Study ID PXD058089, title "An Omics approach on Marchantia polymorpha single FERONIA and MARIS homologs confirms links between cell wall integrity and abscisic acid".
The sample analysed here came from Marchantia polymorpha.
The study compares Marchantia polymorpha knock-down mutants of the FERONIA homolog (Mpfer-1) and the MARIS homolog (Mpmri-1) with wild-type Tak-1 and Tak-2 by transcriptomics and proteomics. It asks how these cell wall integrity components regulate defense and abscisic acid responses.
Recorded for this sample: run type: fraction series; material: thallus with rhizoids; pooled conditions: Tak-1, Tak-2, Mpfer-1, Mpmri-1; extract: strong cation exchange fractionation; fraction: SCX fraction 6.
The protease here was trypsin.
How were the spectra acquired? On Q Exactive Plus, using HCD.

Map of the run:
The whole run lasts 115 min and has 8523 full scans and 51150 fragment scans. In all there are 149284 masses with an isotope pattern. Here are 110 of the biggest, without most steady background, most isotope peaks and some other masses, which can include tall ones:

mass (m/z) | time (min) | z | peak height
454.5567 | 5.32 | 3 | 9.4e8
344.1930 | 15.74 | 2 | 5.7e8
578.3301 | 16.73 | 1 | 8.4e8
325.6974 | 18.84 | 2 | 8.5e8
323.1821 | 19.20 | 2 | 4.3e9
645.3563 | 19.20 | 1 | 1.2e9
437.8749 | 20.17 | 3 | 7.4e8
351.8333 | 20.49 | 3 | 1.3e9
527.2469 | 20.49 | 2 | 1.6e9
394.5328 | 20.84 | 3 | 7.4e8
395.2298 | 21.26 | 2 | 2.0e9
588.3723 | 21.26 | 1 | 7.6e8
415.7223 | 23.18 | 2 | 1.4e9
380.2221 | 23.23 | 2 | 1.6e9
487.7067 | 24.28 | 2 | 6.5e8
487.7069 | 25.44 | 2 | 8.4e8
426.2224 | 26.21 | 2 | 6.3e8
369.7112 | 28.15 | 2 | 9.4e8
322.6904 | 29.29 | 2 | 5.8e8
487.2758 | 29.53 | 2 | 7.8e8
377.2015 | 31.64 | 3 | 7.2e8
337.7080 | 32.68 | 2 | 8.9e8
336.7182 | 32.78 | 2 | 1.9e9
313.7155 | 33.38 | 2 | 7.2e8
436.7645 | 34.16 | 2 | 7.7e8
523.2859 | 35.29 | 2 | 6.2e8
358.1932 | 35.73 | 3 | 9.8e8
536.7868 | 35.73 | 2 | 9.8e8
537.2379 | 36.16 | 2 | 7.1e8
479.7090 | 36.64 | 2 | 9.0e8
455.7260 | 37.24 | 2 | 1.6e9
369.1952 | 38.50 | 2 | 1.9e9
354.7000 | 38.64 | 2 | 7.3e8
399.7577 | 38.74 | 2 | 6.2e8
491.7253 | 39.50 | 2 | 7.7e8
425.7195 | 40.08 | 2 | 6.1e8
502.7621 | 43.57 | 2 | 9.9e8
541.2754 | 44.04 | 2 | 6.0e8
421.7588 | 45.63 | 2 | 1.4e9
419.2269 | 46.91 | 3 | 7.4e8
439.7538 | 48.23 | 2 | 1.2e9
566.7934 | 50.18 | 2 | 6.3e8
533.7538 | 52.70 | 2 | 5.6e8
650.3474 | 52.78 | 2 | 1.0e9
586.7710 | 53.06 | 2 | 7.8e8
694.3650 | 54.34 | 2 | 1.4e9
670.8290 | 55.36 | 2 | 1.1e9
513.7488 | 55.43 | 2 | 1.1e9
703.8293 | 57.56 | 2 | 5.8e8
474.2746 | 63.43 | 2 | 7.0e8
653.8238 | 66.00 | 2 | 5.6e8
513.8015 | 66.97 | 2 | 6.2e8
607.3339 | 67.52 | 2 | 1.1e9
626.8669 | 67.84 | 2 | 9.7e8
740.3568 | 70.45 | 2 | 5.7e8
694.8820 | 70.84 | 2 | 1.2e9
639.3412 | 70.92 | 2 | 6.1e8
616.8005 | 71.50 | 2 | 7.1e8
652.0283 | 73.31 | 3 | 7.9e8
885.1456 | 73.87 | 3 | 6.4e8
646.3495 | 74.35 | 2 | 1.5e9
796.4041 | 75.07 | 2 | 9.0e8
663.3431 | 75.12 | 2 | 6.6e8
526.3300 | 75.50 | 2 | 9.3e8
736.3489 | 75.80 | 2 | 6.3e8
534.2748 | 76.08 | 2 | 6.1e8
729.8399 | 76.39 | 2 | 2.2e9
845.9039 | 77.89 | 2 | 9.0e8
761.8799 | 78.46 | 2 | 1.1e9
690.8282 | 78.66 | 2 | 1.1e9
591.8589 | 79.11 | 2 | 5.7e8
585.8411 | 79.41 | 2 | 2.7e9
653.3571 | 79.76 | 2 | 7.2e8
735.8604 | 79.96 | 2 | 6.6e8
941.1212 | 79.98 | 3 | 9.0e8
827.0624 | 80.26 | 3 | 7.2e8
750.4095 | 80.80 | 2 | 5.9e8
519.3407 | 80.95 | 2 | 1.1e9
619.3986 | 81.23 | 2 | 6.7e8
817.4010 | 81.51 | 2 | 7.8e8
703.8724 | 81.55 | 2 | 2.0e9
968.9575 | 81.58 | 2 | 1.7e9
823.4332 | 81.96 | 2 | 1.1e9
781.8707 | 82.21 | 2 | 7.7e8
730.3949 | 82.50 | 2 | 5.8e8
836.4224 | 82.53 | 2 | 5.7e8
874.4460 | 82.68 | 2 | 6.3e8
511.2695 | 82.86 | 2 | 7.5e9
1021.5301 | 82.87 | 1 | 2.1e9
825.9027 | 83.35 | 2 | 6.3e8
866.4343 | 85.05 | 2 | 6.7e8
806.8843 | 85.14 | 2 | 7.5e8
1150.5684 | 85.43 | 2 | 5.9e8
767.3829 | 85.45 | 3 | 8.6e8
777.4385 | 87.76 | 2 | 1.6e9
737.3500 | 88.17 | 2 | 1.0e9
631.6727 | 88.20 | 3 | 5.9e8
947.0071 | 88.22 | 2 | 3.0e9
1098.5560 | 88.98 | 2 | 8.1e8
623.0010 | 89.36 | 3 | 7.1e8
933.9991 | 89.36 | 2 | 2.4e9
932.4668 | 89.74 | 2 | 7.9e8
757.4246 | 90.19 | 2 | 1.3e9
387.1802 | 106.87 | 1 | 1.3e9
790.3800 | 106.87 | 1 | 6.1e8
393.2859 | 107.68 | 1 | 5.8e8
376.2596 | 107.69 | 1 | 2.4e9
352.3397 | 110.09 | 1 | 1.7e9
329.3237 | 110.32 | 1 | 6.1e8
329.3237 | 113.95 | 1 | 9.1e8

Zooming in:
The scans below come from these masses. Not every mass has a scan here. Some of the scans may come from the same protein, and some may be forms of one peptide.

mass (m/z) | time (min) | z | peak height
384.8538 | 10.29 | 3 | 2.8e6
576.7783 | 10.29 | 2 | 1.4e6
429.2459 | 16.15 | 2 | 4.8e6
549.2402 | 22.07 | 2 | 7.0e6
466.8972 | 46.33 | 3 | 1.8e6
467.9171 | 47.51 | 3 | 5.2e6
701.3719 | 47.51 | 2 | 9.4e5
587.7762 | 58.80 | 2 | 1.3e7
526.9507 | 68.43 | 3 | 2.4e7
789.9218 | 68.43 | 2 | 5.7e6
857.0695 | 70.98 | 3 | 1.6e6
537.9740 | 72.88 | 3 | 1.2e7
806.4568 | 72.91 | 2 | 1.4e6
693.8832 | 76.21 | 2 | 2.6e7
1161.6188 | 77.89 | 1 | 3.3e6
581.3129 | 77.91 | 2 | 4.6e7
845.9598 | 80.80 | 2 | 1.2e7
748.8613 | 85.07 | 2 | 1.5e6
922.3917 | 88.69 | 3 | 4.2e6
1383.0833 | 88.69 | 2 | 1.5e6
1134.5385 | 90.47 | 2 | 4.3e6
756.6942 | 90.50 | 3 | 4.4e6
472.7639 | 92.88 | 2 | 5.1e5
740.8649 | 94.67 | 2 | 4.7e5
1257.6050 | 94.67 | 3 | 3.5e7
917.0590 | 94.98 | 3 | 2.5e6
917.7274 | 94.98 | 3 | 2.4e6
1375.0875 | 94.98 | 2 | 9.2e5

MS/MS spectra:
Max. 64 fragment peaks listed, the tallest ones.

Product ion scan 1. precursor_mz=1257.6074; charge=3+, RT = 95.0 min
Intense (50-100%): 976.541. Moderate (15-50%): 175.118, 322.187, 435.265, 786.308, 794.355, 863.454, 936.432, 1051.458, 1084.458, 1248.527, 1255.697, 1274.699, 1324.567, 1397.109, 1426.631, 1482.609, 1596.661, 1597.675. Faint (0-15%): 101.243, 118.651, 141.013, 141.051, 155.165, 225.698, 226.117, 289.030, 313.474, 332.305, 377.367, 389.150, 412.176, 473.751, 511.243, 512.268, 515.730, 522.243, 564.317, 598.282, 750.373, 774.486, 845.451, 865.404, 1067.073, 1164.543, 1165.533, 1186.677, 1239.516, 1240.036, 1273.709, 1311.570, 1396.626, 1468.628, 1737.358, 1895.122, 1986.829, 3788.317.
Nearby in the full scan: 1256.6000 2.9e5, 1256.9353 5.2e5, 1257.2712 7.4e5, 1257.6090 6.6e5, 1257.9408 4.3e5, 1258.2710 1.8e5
Top hit: no confident match
A peptide near this m/z would explain some peaks: SDPVIHTLLPLSPQGEVC(cam)DINGTC(cam)LDAADDELFR, 3+, precursor 1256.60. Ions: y1+ 175.118, y2+ 322.187, b5+ 512.268, y4+ 564.317, b7+ 750.373, y7+ 865.404, b9+ 976.541, b11+ 1186.677, b12+ 1273.709

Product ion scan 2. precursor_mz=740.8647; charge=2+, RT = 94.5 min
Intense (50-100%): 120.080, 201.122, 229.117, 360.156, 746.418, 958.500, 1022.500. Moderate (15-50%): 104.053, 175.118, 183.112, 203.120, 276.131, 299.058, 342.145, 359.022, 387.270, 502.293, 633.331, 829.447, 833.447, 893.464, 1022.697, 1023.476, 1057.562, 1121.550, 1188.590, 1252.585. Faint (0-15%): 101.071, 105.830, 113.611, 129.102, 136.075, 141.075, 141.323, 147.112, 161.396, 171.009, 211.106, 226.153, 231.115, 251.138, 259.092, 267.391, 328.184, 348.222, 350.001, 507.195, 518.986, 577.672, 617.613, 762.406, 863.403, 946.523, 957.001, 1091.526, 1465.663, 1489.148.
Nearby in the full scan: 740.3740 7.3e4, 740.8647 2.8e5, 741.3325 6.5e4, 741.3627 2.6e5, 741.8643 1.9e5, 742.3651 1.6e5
Top hit: EVMVEM(ox)IMDVLR
P(correct): 99%
Next best: none
Peaks accounted for: {"175.118": "y1+", "387.270": "y3+", "502.293": "y4+", "633.331": "y5+", "746.418": "y6+", "893.464": "y7+", "1022.500": "y8+", "1121.550": "y9+", "1252.585": "y10+", "229.117": "b2+", "360.156": "b3+", "958.500": "y8-CH4SO+", "1057.562": "y9-CH4SO+", "211.106": "b2-H2O+", "342.145": "b3-H2O+", "201.122": "a2+", "203.120": "internal-VM-CO", "231.115": "internal-VM", "328.184": "internal-DVL", "104.053": "imm. M"}

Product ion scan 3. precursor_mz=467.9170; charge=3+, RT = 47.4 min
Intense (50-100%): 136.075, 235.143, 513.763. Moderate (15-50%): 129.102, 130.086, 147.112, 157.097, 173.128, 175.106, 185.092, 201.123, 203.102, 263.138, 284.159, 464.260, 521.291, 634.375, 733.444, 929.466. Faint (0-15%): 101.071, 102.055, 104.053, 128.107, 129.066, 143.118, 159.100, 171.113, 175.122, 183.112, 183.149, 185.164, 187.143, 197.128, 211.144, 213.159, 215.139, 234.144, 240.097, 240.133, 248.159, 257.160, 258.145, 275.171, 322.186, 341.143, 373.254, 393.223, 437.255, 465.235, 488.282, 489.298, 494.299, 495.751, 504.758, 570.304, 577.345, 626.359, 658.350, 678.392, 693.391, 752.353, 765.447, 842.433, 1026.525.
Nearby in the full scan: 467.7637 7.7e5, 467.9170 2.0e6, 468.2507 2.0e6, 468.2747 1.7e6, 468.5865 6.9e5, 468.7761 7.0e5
Top hit: YVLPSTDHTIQK
P(correct): 99%
Next best: none
Peaks accounted for: {"147.112": "y1+", "275.171": "y2+", "489.298": "y4+", "626.359": "y5+", "842.433": "y7+", "929.466": "y8+", "465.235": "y8++", "1026.525": "y9+", "513.763": "y9++", "570.304": "y10++", "263.138": "b2+", "129.102": "y1-H2O+", "130.086": "y1-NH3+", "257.160": "y2-H2O+", "258.145": "y2-NH3+", "504.758": "y9-H2O++", "235.143": "a2+", "157.097": "internal-PS-CO", "183.149": "internal-LP-CO", "185.092": "internal-PS", "185.164": "internal-VL-CO", "187.143": "internal-TI-CO", "197.128": "internal-TI-H2O", "211.144": "internal-LP", "213.159": "internal-VL", "215.139": "internal-TI", "101.071": "imm. Q", "136.075": "imm. Y"}

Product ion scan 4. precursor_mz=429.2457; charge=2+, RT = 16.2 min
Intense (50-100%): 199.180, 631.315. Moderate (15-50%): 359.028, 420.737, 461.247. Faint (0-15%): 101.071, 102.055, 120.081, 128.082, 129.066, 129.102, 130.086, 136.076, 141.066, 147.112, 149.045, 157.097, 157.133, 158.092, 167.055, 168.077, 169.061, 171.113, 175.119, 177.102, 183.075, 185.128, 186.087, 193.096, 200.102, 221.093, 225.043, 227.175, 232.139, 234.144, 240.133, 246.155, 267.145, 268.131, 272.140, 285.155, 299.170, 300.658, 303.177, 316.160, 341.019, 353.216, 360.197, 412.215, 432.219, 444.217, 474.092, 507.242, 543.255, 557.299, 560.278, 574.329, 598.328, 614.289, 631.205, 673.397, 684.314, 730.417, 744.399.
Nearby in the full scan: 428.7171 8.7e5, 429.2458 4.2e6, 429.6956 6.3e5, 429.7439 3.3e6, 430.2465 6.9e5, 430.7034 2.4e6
Top hit: LIAQEQR
P(correct): 75%
Next best: LLAQEQR (20%)
Mass alone cannot separate the I and L versions.
Peaks accounted for under the best match: {"175.119": "y1+", "303.177": "y2+", "432.219": "y3+", "560.278": "y4+", "631.315": "y5+", "316.160": "y5++", "744.399": "y6+", "227.175": "b2+", "158.092": "y1-NH3+", "543.255": "y4-NH3+", "614.289": "y5-NH3+", "199.180": "a2+", "157.133": "internal-IA-CO", "185.128": "internal-IA", "200.102": "internal-AQ", "101.071": "imm. Q", "102.055": "imm. E"}
Probably mixed in: QGVITQGR, 2+, precursor 429.74. Ions: b2+ 186.087, y2+ 232.139, b3+ 285.155, y3+ 360.197, y4+ 461.247, y5+ 574.329, y6+ 673.397, y7+ 730.417

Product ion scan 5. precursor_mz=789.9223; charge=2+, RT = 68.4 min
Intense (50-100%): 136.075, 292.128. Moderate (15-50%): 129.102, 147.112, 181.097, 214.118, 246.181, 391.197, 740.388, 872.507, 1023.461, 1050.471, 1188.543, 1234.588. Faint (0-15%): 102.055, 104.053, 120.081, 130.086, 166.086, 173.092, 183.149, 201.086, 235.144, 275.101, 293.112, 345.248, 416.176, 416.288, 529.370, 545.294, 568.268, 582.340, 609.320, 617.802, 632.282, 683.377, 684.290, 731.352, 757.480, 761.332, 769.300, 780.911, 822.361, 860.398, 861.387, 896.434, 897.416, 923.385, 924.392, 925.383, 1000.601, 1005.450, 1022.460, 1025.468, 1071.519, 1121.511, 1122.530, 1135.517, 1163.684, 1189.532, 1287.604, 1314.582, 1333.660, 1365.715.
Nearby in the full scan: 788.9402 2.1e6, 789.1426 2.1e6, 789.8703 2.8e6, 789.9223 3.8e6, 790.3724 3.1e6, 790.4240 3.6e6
Top hit: VNSDYKDLDIAVVK
P(correct): 99%
Next best: none
Peaks accounted for: {"147.112": "y1+", "246.181": "y2+", "345.248": "y3+", "416.288": "y4+", "529.370": "y5+", "757.480": "y7+", "872.507": "y8+", "1000.601": "y9+", "582.340": "y10++", "1365.715": "y12+", "740.388": "y13++", "214.118": "b2+", "416.176": "b4+", "822.361": "b7+", "1050.471": "b9+", "1234.588": "b11+", "617.802": "b11++", "1333.660": "b12+", "129.102": "y1-H2O+", "130.086": "y1-NH3+", "780.911": "precursor-H2O++", "136.075": "imm. Y"}

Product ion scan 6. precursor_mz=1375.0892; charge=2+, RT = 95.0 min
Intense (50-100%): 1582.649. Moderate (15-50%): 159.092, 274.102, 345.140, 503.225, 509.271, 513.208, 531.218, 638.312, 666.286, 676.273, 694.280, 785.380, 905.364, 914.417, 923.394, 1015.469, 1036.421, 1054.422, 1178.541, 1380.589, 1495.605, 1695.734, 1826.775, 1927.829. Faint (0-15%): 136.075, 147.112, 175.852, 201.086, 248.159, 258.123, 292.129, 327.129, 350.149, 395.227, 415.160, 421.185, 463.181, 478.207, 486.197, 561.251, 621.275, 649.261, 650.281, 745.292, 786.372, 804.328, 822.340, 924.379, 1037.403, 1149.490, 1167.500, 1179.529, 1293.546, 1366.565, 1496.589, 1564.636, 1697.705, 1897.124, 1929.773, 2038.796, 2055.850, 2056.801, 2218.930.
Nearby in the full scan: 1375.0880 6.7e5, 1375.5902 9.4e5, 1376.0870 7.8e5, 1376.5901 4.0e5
Top hit: SGEAWYQTMISDSDYTEFENFTK
P(correct): 99%
Next best: none
Peaks accounted for: {"147.112": "y1+", "248.159": "y2+", "395.227": "y3+", "509.271": "y4+", "638.312": "y5+", "785.380": "y6+", "914.417": "y7+", "1015.469": "y8+", "1178.541": "y9+", "1293.546": "y10+", "1380.589": "y11+", "1495.605": "y12+", "1582.649": "y13+", "1695.734": "y14+", "1826.775": "y15+", "1927.829": "y16+", "2218.930": "y18+", "274.102": "b3+", "345.140": "b4+", "531.218": "b5+", "694.280": "b6+", "822.340": "b7+", "923.394": "b8+", "1054.422": "b9+", "1167.500": "b10+", "1564.636": "y13-H2O+", "327.129": "b4-H2O+", "513.208": "b5-H2O+", "676.273": "b6-H2O+", "804.328": "b7-H2O+", "905.364": "b8-H2O+", "1036.421": "b9-H2O+", "1037.403": "b9-NH3+", "1149.490": "b10-H2O+", "503.225": "a5+", "666.286": "a6+", "1366.565": "precursor-NH3++", "201.086": "internal-EA", "258.123": "internal-AW", "292.129": "internal-YQ", "350.149": "internal-WY", "421.185": "internal-AWY", "478.207": "internal-WYQ", "136.075": "imm. Y", "159.092": "imm. W"}

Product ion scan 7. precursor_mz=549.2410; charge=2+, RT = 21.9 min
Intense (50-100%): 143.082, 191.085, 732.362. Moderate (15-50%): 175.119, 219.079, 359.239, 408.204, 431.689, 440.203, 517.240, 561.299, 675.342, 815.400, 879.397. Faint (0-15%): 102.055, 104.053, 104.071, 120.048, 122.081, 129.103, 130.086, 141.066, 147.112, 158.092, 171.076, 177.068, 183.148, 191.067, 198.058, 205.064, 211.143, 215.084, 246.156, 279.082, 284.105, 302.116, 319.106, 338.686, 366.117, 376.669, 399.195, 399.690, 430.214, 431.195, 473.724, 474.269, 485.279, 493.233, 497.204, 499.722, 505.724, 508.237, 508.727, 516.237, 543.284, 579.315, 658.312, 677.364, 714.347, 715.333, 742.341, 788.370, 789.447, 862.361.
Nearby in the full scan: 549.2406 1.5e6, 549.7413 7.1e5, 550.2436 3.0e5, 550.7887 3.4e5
Top hit: SMM(ox)GNSDLAR
P(correct): 99%
Next best: none
Peaks accounted for: {"175.119": "y1+", "246.156": "y2+", "359.239": "y3+", "474.269": "y4+", "561.299": "y5+", "675.342": "y6+", "732.362": "y7+", "879.397": "y8+", "440.203": "y8++", "505.724": "y9++", "219.079": "b2+", "366.117": "b3+", "158.092": "y1-NH3+", "543.284": "y5-H2O+", "658.312": "y6-NH3+", "714.347": "y7-H2O+", "715.333": "y7-NH3+", "815.400": "y8-CH4SO+", "408.204": "y8-CH4SO++", "431.195": "y8-H2O++", "431.689": "y8-NH3++", "473.724": "y9-CH4SO++", "302.116": "b3-CH4SO+", "191.085": "a2+", "517.240": "precursor-CH4SO++", "177.068": "internal-M(ox)G-CO", "205.064": "internal-M(ox)G", "279.082": "internal-MM(ox)", "319.106": "internal-M(ox)GN", "104.053": "imm. M"}

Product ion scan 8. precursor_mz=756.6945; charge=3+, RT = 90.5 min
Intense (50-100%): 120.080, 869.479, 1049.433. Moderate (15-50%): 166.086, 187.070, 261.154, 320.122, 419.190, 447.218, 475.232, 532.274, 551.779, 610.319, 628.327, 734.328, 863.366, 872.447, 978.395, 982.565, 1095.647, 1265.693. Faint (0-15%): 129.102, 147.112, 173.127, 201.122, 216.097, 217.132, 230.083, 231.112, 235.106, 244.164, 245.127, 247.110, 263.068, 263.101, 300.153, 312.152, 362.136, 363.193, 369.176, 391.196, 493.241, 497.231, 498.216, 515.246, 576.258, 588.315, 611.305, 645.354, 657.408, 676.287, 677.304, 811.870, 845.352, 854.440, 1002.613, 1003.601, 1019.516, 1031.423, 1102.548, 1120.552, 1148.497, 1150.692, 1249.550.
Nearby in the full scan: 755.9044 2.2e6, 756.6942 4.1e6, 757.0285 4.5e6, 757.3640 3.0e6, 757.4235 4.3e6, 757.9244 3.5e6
Top hit: QSLGELPFFTVADEGTEGEGGK
P(correct): 99%
Next best: none
Peaks accounted for: {"147.112": "y1+", "261.154": "y3+", "447.218": "y5+", "576.258": "y6+", "677.304": "y7+", "734.328": "y8+", "863.366": "y9+", "978.395": "y10+", "1049.433": "y11+", "1148.497": "y12+", "1249.550": "y13+", "216.097": "b2+", "515.246": "b5+", "628.327": "b6+", "872.447": "b8+", "1019.516": "b9+", "1120.552": "b10+", "129.102": "y1-H2O+", "845.352": "y9-H2O+", "1031.423": "y11-H2O+", "811.870": "y16-H2O++", "312.152": "b3-NH3+", "369.176": "b4-NH3+", "497.231": "b5-H2O+", "498.216": "b5-NH3+", "610.319": "b6-H2O+", "611.305": "b6-NH3+", "854.440": "b8-H2O+", "1102.548": "b10-H2O+", "173.127": "internal-SL-CO", "187.070": "internal-GE", "201.122": "internal-SL", "217.132": "internal-PF-CO", "245.127": "internal-PF", "300.153": "internal-LGE", "493.241": "internal-PFFT", "120.080": "imm. F"}
Probably mixed in: DFGVLIPDQGIALR, 2+, precursor 757.42. Ions: b2+ 263.101, b3+ 320.122, b4+ 419.190, b5+ 532.274, b6+ 645.354, y8+ 869.479, y9+ 982.565, y10+ 1095.647

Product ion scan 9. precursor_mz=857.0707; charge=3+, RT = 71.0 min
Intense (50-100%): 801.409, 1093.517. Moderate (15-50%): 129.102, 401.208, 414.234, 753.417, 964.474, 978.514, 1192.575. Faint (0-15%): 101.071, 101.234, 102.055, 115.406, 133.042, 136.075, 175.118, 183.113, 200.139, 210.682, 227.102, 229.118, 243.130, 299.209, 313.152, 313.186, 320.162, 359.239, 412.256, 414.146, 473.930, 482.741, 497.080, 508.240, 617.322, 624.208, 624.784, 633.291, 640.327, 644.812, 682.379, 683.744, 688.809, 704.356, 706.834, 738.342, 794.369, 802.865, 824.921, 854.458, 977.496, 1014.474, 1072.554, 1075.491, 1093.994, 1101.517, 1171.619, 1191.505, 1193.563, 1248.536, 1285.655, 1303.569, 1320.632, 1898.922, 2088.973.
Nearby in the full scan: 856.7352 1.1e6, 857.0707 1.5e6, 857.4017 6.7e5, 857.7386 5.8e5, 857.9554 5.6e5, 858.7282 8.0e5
Top hit: AKVDPELTC(cam)SM(ox)QVEYPSEELAR selected as M+1
P(correct): 99%
Next best: none
Peaks accounted for: {"175.118": "y1+", "359.239": "y3+", "617.322": "y5+", "704.356": "y6+", "801.409": "y7+", "401.208": "y7++", "964.474": "y8+", "482.741": "y8++", "1093.517": "y9+", "1192.575": "y10+", "1320.632": "y11+", "200.139": "b2+", "299.209": "b3+", "414.234": "b4+", "640.327": "b6+", "753.417": "b7+", "854.458": "b8+", "1014.474": "b9+", "1101.517": "b10+", "1248.536": "b11+", "624.784": "b11++", "688.809": "b12++", "738.342": "b13++", "802.865": "b14++", "1075.491": "y9-H2O+", "183.113": "b2-NH3+", "227.102": "internal-PE", "229.118": "internal-VE", "101.071": "imm. Q", "102.055": "imm. E", "133.042": "imm. C(cam)", "136.075": "imm. Y"}

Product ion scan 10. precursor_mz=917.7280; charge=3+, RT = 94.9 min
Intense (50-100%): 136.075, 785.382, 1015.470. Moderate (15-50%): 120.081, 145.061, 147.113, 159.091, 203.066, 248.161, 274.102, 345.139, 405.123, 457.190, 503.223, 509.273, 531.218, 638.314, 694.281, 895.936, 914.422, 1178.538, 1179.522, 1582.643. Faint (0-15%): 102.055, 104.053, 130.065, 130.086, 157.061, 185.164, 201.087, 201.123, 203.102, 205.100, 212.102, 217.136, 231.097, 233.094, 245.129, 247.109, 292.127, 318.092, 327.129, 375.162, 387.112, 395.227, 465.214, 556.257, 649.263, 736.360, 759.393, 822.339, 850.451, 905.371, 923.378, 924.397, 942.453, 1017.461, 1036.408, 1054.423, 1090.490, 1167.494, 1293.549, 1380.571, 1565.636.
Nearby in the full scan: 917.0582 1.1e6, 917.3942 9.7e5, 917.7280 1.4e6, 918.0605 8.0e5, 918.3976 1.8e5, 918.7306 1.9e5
Top hit: SGEAWYQTMISDSDYTEFENFTK selected as M+2
P(correct): 99%
Next best: none
Peaks accounted for: {"147.113": "y1+", "248.161": "y2+", "395.227": "y3+", "509.273": "y4+", "638.314": "y5+", "785.382": "y6+", "914.422": "y7+", "1015.470": "y8+", "1178.538": "y9+", "1293.549": "y10+", "1380.571": "y11+", "1582.643": "y13+", "145.061": "b2+", "274.102": "b3+", "345.139": "b4+", "531.218": "b5+", "694.281": "b6+", "822.339": "b7+", "923.378": "b8+", "1054.423": "b9+", "1167.494": "b10+", "130.086": "y1-NH3+", "1565.636": "y13-NH3+", "327.129": "b4-H2O+", "905.371": "b8-H2O+", "1036.408": "b9-H2O+", "503.223": "a5+", "201.087": "internal-EA", "201.123": "internal-IS", "203.066": "internal-SD", "203.102": "internal-TE-CO", "205.100": "internal-TM-CO", "217.136": "internal-MI-CO", "231.097": "internal-TE", "233.094": "internal-TM", "245.129": "internal-MI", "292.127": "internal-YQ", "318.092": "internal-DSD", "405.123": "internal-SDSD", "102.055": "imm. E", "104.053": "imm. M", "120.081": "imm. F", "136.075": "imm. Y", "159.091": "imm. W"}

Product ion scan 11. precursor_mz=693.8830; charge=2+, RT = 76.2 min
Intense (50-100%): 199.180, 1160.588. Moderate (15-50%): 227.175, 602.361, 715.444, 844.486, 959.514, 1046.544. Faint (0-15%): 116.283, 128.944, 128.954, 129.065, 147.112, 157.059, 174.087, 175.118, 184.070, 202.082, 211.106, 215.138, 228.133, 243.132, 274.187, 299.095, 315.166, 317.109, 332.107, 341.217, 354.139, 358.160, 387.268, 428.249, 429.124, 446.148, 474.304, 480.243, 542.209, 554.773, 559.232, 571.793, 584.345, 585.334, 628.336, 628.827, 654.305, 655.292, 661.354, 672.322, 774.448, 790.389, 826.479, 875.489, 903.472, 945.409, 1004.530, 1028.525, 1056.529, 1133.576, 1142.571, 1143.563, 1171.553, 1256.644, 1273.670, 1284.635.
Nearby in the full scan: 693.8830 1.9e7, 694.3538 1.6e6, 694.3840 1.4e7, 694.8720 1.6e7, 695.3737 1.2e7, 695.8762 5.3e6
Top hit: IINSDEIQSIVR
P(correct): 99%
Next best: none
Peaks accounted for: {"175.118": "y1+", "274.187": "y2+", "387.268": "y3+", "474.304": "y4+", "602.361": "y5+", "715.444": "y6+", "844.486": "y7+", "959.514": "y8+", "1046.544": "y9+", "1160.588": "y10+", "1273.670": "y11+", "227.175": "b2+", "341.217": "b3+", "428.249": "b4+", "672.322": "b6+", "584.345": "y5-H2O+", "585.334": "y5-NH3+", "826.479": "y7-H2O+", "1028.525": "y9-H2O+", "1142.571": "y10-H2O+", "1143.563": "y10-NH3+", "571.793": "y10-H2O++", "1256.644": "y11-NH3+", "628.336": "y11-H2O++", "628.827": "y11-NH3++", "654.305": "b6-H2O+", "655.292": "b6-NH3+", "199.180": "a2+", "174.087": "internal-NS-CO", "184.070": "internal-NS-H2O", "202.082": "internal-NS", "215.138": "internal-EI-CO", "228.133": "internal-IN", "243.132": "internal-EI", "315.166": "internal-INS", "317.109": "internal-NSD", "332.107": "internal-SDE", "358.160": "internal-DEI", "446.148": "internal-NSDE"}

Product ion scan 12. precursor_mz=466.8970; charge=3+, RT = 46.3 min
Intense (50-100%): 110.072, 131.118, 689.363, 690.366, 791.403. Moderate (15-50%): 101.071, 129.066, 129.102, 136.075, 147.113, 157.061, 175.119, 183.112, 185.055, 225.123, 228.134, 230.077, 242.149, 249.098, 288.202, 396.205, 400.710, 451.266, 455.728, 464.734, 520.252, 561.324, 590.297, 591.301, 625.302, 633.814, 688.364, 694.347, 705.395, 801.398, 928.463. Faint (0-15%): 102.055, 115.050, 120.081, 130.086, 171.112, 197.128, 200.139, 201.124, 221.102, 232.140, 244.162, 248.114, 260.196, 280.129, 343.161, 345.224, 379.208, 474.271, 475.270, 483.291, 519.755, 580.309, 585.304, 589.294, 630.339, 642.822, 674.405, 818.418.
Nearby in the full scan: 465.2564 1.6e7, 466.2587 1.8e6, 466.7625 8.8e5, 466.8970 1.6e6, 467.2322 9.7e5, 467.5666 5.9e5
Top hit: NN(deam)LQHPNEYIR
P(correct): 90%
Next best: N(deam)NLQHPNEYIR (10%)
The fragments leave the site open.
Peaks accounted for under the best match: {"175.119": "y1+", "288.202": "y2+", "451.266": "y3+", "580.309": "y4+", "694.347": "y5+", "791.403": "y6+", "396.205": "y6++", "928.463": "y7+", "464.734": "y7++", "585.304": "y9++", "642.822": "y10++", "230.077": "b2+", "343.161": "b3+", "455.728": "y7-H2O++", "519.755": "y8-H2O++", "520.252": "y8-NH3++", "633.814": "y10-H2O++", "379.208": "internal-LQH", "101.071": "imm. Q", "102.055": "imm. E", "110.072": "imm. H", "136.075": "imm. Y"}

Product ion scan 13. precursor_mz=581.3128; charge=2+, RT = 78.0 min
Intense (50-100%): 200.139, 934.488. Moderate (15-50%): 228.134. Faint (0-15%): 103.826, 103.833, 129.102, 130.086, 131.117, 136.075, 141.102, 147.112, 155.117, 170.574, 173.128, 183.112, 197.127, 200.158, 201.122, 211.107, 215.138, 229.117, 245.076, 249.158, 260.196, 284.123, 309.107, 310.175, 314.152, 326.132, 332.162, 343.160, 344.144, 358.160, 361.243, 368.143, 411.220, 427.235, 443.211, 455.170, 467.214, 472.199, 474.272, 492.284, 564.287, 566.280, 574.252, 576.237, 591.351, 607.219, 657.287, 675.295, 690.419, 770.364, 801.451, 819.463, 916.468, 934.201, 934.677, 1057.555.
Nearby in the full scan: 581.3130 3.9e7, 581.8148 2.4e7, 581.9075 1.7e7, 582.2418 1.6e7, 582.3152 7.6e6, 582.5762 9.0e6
Top hit: NIDEVVMTLK
P(correct): 99%
Next best: none
Peaks accounted for: {"147.112": "y1+", "260.196": "y2+", "361.243": "y3+", "492.284": "y4+", "591.351": "y5+", "690.419": "y6+", "819.463": "y7+", "934.488": "y8+", "228.134": "b2+", "343.160": "b3+", "472.199": "b4+", "129.102": "y1-H2O+", "130.086": "y1-NH3+", "474.272": "y4-H2O+", "801.451": "y7-H2O+", "211.107": "b2-NH3+", "326.132": "b3-NH3+", "200.139": "a2+", "197.127": "internal-TL-H2O", "201.122": "internal-ID-CO", "215.138": "internal-TL", "229.117": "internal-ID", "245.076": "internal-DE", "314.152": "internal-VMT-H2O", "332.162": "internal-VMT", "344.144": "internal-DEV", "358.160": "internal-IDE", "443.211": "internal-DEVV"}

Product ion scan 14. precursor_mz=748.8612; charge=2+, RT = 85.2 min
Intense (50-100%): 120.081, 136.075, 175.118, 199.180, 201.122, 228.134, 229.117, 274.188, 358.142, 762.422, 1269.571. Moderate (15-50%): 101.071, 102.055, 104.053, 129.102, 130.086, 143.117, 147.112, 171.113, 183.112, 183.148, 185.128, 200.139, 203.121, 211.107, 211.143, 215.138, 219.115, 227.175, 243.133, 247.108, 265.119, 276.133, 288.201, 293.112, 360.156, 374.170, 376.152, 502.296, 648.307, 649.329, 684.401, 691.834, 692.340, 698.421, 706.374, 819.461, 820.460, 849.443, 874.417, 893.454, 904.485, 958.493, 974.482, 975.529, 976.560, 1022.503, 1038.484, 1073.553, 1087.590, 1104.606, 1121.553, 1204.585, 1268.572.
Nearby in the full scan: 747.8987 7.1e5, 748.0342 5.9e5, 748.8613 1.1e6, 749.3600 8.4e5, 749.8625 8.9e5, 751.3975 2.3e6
Compared with scan 2, this peptide measures about 15.99 Da heavier. Recurring here: scan 2's b2+, y1+, y4+, y7+, y8+ and y9+. Moved by the same mass: scan 2's b3+ to 376.152, y5+ to 649.329, y6+ to 762.422.
Top hit: EVM(ox)VEMIM(ox)DVLR
P(correct): 99%
Next best: none
Peaks accounted for: {"175.118": "y1+", "288.201": "y2+", "502.296": "y4+", "649.329": "y5+", "762.422": "y6+", "893.454": "y7+", "1022.503": "y8+", "1121.553": "y9+", "229.117": "b2+", "376.152": "b3+", "698.421": "y6-CH4SO+", "958.493": "y8-CH4SO+", "211.107": "b2-H2O+", "358.142": "b3-H2O+", "102.055": "a1+", "201.122": "a2+", "360.156": "internal-VEM", "374.170": "internal-EMI", "104.053": "imm. M"}

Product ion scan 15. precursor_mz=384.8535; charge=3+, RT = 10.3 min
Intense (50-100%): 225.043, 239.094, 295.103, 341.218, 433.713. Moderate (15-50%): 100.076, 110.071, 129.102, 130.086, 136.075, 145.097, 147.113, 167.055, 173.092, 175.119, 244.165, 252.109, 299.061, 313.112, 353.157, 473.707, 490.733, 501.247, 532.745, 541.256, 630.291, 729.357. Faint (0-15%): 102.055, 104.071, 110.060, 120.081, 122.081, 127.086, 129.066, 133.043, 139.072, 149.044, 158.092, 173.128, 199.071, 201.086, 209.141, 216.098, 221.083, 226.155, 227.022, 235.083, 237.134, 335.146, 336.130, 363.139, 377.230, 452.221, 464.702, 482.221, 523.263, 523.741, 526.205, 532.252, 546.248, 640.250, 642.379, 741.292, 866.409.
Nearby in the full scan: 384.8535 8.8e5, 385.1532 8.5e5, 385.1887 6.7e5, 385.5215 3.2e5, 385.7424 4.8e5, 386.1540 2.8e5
Top hit: ATNHVEC(cam)PPK
P(correct): 99%
Next best: none
Peaks accounted for: {"147.113": "y1+", "244.165": "y2+", "341.218": "y3+", "501.247": "y4+", "630.291": "y5+", "729.357": "y6+", "866.409": "y7+", "433.713": "y7++", "490.733": "y8++", "541.256": "y9++", "173.092": "b2+", "523.263": "b5+", "129.102": "y1-H2O+", "130.086": "y1-NH3+", "226.155": "y2-H2O+", "482.221": "y8-NH3++", "532.252": "y9-H2O++", "532.745": "y9-NH3++", "145.097": "a2+", "335.146": "internal-TNH-H2O", "353.157": "internal-TNH", "452.221": "internal-TNHV", "526.205": "internal-HVEC(cam)", "102.055": "imm. E", "110.071": "imm. H", "133.043": "imm. C(cam)"}

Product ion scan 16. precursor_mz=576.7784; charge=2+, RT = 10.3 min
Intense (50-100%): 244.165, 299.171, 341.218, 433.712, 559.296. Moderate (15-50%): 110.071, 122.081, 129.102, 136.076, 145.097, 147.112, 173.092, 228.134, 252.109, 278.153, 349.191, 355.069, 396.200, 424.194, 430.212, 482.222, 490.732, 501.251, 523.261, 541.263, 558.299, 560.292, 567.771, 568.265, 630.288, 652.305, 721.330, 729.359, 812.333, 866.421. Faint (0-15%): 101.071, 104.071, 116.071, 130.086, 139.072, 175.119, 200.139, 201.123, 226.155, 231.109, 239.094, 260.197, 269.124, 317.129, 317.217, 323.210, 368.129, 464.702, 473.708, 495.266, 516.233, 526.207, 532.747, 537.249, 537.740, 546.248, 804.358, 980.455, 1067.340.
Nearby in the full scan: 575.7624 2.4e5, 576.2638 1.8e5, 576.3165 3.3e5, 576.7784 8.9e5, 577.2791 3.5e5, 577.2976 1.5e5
The same neutral mass as scan 15, at another charge and at about the same time. Recurring here: scan 15's y3+, y4+, y5+, y6+, y7+, y7++, y8++ and y9++.
Top hit: ATNHVEC(cam)PPK
P(correct): 99%
Next best: none
Peaks accounted for: {"147.112": "y1+", "244.165": "y2+", "341.218": "y3+", "501.251": "y4+", "630.288": "y5+", "729.359": "y6+", "866.421": "y7+", "433.712": "y7++", "980.455": "y8+", "490.732": "y8++", "541.263": "y9++", "173.092": "b2+", "424.194": "b4+", "523.261": "b5+", "652.305": "b6+", "812.333": "b7+", "129.102": "y1-H2O+", "130.086": "y1-NH3+", "226.155": "y2-H2O+", "323.210": "y3-H2O+", "482.222": "y8-NH3++", "532.747": "y9-NH3++", "269.124": "b3-H2O+", "145.097": "a2+", "396.200": "a4+", "495.266": "a5+", "567.771": "precursor-H2O++", "568.265": "precursor-NH3++", "252.109": "internal-NH", "526.207": "internal-HVEC(cam)", "110.071": "imm. H"}

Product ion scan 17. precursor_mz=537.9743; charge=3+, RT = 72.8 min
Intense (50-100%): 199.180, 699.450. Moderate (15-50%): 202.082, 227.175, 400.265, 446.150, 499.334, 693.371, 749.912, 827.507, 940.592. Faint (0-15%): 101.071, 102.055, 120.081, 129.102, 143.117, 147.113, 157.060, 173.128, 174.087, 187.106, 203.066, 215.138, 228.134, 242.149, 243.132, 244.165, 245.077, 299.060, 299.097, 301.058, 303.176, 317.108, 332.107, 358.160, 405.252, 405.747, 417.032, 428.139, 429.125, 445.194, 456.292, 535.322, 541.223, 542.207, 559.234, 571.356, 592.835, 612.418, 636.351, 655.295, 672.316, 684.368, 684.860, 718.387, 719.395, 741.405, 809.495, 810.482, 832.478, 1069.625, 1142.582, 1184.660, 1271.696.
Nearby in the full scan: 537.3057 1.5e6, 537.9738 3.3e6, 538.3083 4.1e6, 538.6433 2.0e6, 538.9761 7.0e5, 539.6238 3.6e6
Against scan 11, the neutral mass is about 225.15 Da heavier. Recurring here: scan 11's b2+ and b6+. Shifted by that mass: scan 11's y1+ to 400.265 (y3+ here), y2+ to 499.334 (y4+ here), y3+ to 612.418 (y5+ here), y4+ to 699.450 (y6+ here), y5+ to 827.507 (y7+ here).
Top hit: IINSDEIQSIVRPK
P(correct): 99%
Next best: none
Peaks accounted for: {"147.113": "y1+", "244.165": "y2+", "400.265": "y3+", "499.334": "y4+", "612.418": "y5+", "699.450": "y6+", "827.507": "y7+", "940.592": "y8+", "1069.625": "y9+", "535.322": "y9++", "1184.660": "y10+", "592.835": "y10++", "1271.696": "y11+", "636.351": "y11++", "693.371": "y12++", "749.912": "y13++", "227.175": "b2+", "672.316": "b6+", "129.102": "y1-H2O+", "809.495": "y7-H2O+", "810.482": "y7-NH3+", "405.252": "y7-H2O++", "405.747": "y7-NH3++", "684.368": "y12-H2O++", "684.860": "y12-NH3++", "741.405": "y13-NH3++", "655.295": "b6-NH3+", "199.180": "a2+", "174.087": "internal-NS-CO", "202.082": "internal-NS", "203.066": "internal-SD", "215.138": "internal-EI-CO", "228.134": "internal-IN", "242.149": "internal-IQ", "243.132": "internal-EI", "245.077": "internal-DE", "299.097": "internal-NSD-H2O", "317.108": "internal-NSD", "332.107": "internal-SDE", "358.160": "internal-DEI", "445.194": "internal-SDEI", "446.150": "internal-NSDE", "456.292": "internal-SIVR", "101.071": "imm. Q", "102.055": "imm. E"}

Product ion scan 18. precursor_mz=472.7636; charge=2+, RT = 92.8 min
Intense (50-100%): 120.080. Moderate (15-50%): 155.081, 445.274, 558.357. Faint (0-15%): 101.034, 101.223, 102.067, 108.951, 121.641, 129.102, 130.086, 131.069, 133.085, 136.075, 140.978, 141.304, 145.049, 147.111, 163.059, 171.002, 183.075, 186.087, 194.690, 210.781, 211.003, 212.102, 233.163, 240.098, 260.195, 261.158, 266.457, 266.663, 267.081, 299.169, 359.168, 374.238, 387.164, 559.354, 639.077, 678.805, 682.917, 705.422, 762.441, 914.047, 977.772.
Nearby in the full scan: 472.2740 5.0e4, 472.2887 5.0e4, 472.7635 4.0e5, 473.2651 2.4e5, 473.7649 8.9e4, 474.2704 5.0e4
Top hit: unknown

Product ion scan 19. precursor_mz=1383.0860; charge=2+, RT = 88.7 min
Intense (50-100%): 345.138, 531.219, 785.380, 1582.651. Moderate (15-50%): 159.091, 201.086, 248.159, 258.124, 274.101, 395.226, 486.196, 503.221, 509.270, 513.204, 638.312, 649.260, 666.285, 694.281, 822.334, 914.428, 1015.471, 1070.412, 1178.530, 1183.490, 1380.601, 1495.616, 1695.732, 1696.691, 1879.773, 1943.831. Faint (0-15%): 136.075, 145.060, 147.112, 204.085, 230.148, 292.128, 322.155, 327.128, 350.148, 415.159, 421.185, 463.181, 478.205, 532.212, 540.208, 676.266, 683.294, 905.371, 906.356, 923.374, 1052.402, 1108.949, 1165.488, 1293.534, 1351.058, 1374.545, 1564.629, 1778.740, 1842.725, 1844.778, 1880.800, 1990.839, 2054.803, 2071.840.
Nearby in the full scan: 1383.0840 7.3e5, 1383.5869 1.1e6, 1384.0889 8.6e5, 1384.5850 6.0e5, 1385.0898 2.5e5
Relative to scan 6, this peptide measures about 15.99 Da heavier. The peaks in common include that scan's y6+, y7+, y8+, y9+, y11+, y12+, y13+ and y14+. Moved by the same mass: that scan's b9+ to 1070.412, b10+ to 1183.490, y16+ to 1943.831.
Top hit: SGEAWYQTM(ox)ISDSDYTEFENFTK
P(correct): 99%
Next best: none
Peaks accounted for: {"147.112": "y1+", "248.159": "y2+", "395.226": "y3+", "509.270": "y4+", "638.312": "y5+", "785.380": "y6+", "914.428": "y7+", "1015.471": "y8+", "1178.530": "y9+", "1380.601": "y11+", "1495.616": "y12+", "1582.651": "y13+", "1695.732": "y14+", "1943.831": "y16+", "2071.840": "y17+", "145.060": "b2+", "274.101": "b3+", "345.138": "b4+", "531.219": "b5+", "694.281": "b6+", "822.334": "b7+", "923.374": "b8+", "1070.412": "b9+", "1183.490": "b10+", "230.148": "y2-H2O+", "1564.629": "y13-H2O+", "1108.949": "y18-H2O++", "327.128": "b4-H2O+", "513.204": "b5-H2O+", "676.266": "b6-H2O+", "905.371": "b8-H2O+", "906.356": "b8-NH3+", "1052.402": "b9-H2O+", "1165.488": "b10-H2O+", "503.221": "a5+", "666.285": "a6+", "1374.545": "precursor-NH3++", "201.086": "internal-EA", "258.124": "internal-AW", "292.128": "internal-YQ", "322.155": "internal-WY-CO", "350.148": "internal-WY", "421.185": "internal-AWY", "463.181": "internal-M(ox)ISD", "478.205": "internal-WYQ", "540.208": "internal-YQTM(ox)", "136.075": "imm. Y", "159.091": "imm. W"}

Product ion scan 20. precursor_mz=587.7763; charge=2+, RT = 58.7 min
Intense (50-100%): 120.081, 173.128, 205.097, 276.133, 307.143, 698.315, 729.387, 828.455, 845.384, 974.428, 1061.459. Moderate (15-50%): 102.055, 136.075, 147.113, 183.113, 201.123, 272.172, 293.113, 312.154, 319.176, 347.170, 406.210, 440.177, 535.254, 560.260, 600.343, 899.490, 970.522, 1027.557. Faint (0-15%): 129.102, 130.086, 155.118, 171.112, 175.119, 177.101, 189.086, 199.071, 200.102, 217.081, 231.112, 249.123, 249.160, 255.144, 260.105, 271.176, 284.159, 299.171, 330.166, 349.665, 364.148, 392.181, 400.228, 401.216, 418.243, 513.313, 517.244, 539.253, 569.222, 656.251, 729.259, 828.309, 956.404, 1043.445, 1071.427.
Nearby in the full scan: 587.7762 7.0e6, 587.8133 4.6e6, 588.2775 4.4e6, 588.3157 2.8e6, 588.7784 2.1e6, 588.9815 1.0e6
Top hit: LSEFYEVC(cam)K
P(correct): 99%
Next best: none
Peaks accounted for: {"147.113": "y1+", "307.143": "y2+", "406.210": "y3+", "535.254": "y4+", "698.315": "y5+", "349.665": "y5++", "845.384": "y6+", "974.428": "y7+", "1061.459": "y8+", "201.123": "b2+", "330.166": "b3+", "129.102": "y1-H2O+", "130.086": "y1-NH3+", "517.244": "y4-H2O+", "1043.445": "y8-H2O+", "183.113": "b2-H2O+", "312.154": "b3-H2O+", "173.128": "a2+", "189.086": "internal-SE-CO", "199.071": "internal-SE-H2O", "217.081": "internal-SE", "260.105": "internal-VC(cam)", "293.113": "internal-YE", "364.148": "internal-SEF", "392.181": "internal-YEV", "440.177": "internal-EFY", "539.253": "internal-FYEV", "569.222": "internal-EFYE", "102.055": "imm. E", "120.081": "imm. F", "136.075": "imm. Y"}
Probably mixed in: FGAAVESLQPR, 2+, precursor 587.81. Ions: y1+ 175.119, b2+ 205.097, y2+ 272.172, b3+ 276.133, b4+ 347.170, y3+ 400.228, y4+ 513.313, y5+ 600.343, y6+ 729.387, y7+ 828.455, y8+ 899.490, y10+ 1027.557

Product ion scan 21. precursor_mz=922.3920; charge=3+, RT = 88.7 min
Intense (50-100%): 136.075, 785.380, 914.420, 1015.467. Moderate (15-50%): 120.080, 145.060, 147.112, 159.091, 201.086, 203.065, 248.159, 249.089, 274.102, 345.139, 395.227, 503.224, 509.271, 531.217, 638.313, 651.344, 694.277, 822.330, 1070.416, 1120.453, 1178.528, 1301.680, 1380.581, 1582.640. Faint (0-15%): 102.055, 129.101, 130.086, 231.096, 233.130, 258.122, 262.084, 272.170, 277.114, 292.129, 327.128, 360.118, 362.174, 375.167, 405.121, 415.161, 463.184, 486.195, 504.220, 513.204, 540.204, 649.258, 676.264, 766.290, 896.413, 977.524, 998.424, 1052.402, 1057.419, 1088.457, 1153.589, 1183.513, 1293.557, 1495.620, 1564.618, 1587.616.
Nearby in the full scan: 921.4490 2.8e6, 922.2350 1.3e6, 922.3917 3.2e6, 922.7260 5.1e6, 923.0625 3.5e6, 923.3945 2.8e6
Same neutral mass as scan 19, at another charge and at about the same time. Shared peaks include scan 19's y5+, y6+, y7+, y8+, y9+, y11+, y12+ and y13+.
Top hit: SGEAWYQTM(ox)ISDSDYTEFENFTK
P(correct): 99%
Next best: none
Peaks accounted for: {"147.112": "y1+", "248.159": "y2+", "395.227": "y3+", "509.271": "y4+", "638.313": "y5+", "785.380": "y6+", "914.420": "y7+", "1015.467": "y8+", "1178.528": "y9+", "1293.557": "y10+", "1380.581": "y11+", "1495.620": "y12+", "1582.640": "y13+", "145.060": "b2+", "274.102": "b3+", "345.139": "b4+", "531.217": "b5+", "694.277": "b6+", "822.330": "b7+", "1070.416": "b9+", "1183.513": "b10+", "1587.616": "b14+", "129.101": "y1-H2O+", "130.086": "y1-NH3+", "896.413": "y7-H2O+", "327.128": "b4-H2O+", "513.204": "b5-H2O+", "676.264": "b6-H2O+", "1052.402": "b9-H2O+", "503.224": "a5+", "201.086": "internal-EA", "203.065": "internal-SD", "231.096": "internal-TE", "249.089": "internal-TM(ox)", "258.122": "internal-AW", "277.114": "internal-EF", "292.129": "internal-YQ", "362.174": "internal-TM(ox)I", "405.121": "internal-SDSD", "463.184": "internal-M(ox)ISD", "102.055": "imm. E", "120.080": "imm. F", "136.075": "imm. Y", "159.091": "imm. W"}

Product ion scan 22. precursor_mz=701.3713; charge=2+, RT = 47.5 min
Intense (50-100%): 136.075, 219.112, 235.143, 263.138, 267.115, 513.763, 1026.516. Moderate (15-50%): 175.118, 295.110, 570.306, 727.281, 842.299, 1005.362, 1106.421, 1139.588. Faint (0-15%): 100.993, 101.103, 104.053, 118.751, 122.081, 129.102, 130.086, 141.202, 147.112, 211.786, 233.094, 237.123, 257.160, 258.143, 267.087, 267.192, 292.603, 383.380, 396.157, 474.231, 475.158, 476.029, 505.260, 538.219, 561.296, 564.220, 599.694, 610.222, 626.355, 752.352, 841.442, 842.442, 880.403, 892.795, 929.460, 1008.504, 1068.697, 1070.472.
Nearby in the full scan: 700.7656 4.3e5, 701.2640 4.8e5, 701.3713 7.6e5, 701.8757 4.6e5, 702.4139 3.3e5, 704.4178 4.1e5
The same neutral mass as scan 3, at another charge and at about the same time. Shared peaks include that scan's b2+, y1+, y5+, y7+, y8+, y9+, y9++ and y10++.
Top hit: YVLPSTDHTIQK
P(correct): 99%
Next best: none
Peaks accounted for: {"147.112": "y1+", "626.355": "y5+", "842.442": "y7+", "929.460": "y8+", "1026.516": "y9+", "513.763": "y9++", "1139.588": "y10+", "570.306": "y10++", "263.138": "b2+", "129.102": "y1-H2O+", "130.086": "y1-NH3+", "257.160": "y2-H2O+", "258.143": "y2-NH3+", "1008.504": "y9-H2O+", "561.296": "y10-H2O++", "235.143": "a2+", "136.075": "imm. Y"}
Probably mixed in: YMTYDYC(cam)NDR, 2+, precursor 700.77. Ions: y1+ 175.118, b2+ 295.110, b3+ 396.157, y4+ 564.220, y5+ 727.281, y8+ 1106.421

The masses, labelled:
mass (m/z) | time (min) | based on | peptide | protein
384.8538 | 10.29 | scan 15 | ATNHVEC(cam)PPK | ENTH domain-containing protein (A0A2R6WND7)
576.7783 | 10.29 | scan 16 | ATNHVEC(cam)PPK | ENTH domain-containing protein (A0A2R6WND7)
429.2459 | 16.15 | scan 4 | LIAQEQR (I or L uncertain) | Large ribosomal subunit protein uL4 C-terminal domain-containing protein (A0A176W4M1)
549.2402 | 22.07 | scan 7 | SMM(ox)GNSDLAR | Large ribosomal subunit protein uL4 C-terminal domain-containing protein (A0A176W4M1)
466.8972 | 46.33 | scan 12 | NN(deam)LQHPNEYIR (site uncertain) | Coatomer subunit beta (A0A176VSJ2)
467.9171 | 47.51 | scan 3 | YVLPSTDHTIQK | Coatomer subunit beta (A0A176VSJ2)
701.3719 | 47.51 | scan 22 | YVLPSTDHTIQK | Coatomer subunit beta (A0A176VSJ2)
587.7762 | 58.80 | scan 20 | LSEFYEVC(cam)K | ENTH domain-containing protein (A0A2R6WND7)
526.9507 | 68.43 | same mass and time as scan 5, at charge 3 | VNSDYKDLDIAVVK | ENTH domain-containing protein (A0A2R6WND7)
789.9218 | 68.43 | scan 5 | VNSDYKDLDIAVVK | ENTH domain-containing protein (A0A2R6WND7)
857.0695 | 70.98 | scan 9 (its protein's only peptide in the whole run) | AKVDPELTC(cam)SM(ox)QVEYPSEELAR selected as M+1 | Uncharacterized protein (A0A176WEG3) (rests on one peptide)
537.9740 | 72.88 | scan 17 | IINSDEIQSIVRPK | Large ribosomal subunit protein uL4 C-terminal domain-containing protein (A0A176W4M1)
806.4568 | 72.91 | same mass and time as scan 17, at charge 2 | IINSDEIQSIVRPK | Large ribosomal subunit protein uL4 C-terminal domain-containing protein (A0A176W4M1)
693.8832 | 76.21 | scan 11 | IINSDEIQSIVR | Large ribosomal subunit protein uL4 C-terminal domain-containing protein (A0A176W4M1)
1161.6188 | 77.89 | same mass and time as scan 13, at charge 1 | NIDEVVMTLK | Coatomer subunit beta (A0A176VSJ2)
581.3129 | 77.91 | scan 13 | NIDEVVMTLK | Coatomer subunit beta (A0A176VSJ2)
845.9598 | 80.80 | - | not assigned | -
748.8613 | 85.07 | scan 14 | EVM(ox)VEMIM(ox)DVLR | Coatomer subunit beta (A0A176VSJ2)
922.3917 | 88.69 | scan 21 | SGEAWYQTM(ox)ISDSDYTEFENFTK | Large ribosomal subunit protein uL4 C-terminal domain-containing protein (A0A176W4M1)
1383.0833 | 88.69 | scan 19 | SGEAWYQTM(ox)ISDSDYTEFENFTK | Large ribosomal subunit protein uL4 C-terminal domain-containing protein (A0A176W4M1)
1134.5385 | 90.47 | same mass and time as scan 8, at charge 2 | QSLGELPFFTVADEGTEGEGGK | Coatomer subunit beta (A0A176VSJ2)
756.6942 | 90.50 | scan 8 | QSLGELPFFTVADEGTEGEGGK | Coatomer subunit beta (A0A176VSJ2)
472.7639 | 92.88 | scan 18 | not assigned | -
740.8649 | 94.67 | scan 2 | EVMVEM(ox)IMDVLR | Coatomer subunit beta (A0A176VSJ2)
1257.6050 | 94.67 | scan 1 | not assigned | -
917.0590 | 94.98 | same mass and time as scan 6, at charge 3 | SGEAWYQTMISDSDYTEFENFTK | Large ribosomal subunit protein uL4 C-terminal domain-containing protein (A0A176W4M1)
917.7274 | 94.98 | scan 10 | SGEAWYQTMISDSDYTEFENFTK selected as M+2 | Large ribosomal subunit protein uL4 C-terminal domain-containing protein (A0A176W4M1)
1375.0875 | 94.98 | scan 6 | SGEAWYQTMISDSDYTEFENFTK | Large ribosomal subunit protein uL4 C-terminal domain-containing protein (A0A176W4M1)

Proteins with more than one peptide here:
- Scans 2, 3, 8, 12, 13, 14 and 22: 5 peptides of Coatomer subunit beta (AXG93_369s1130, A0A176VSJ2). These scans cover residues 61-72, 103-113, 312-323, 348-357 and 476-497 of its 953 residues.
- Scans 4, 6, 7, 10, 11, 17, 19 and 21: 5 peptides of Large ribosomal subunit protein uL4 C-terminal domain-containing protein (AXG93_2779s1090, A0A176W4M1). These scans cover residues 284-307, 342-348 and 376-398 of its 404 residues.
- Scans 5, 15, 16 and 20: 3 peptides of ENTH domain-containing protein (MARPO_0072s0094, A0A2R6WND7). These scans cover residues 28-51 and 267-275 of its 591 residues.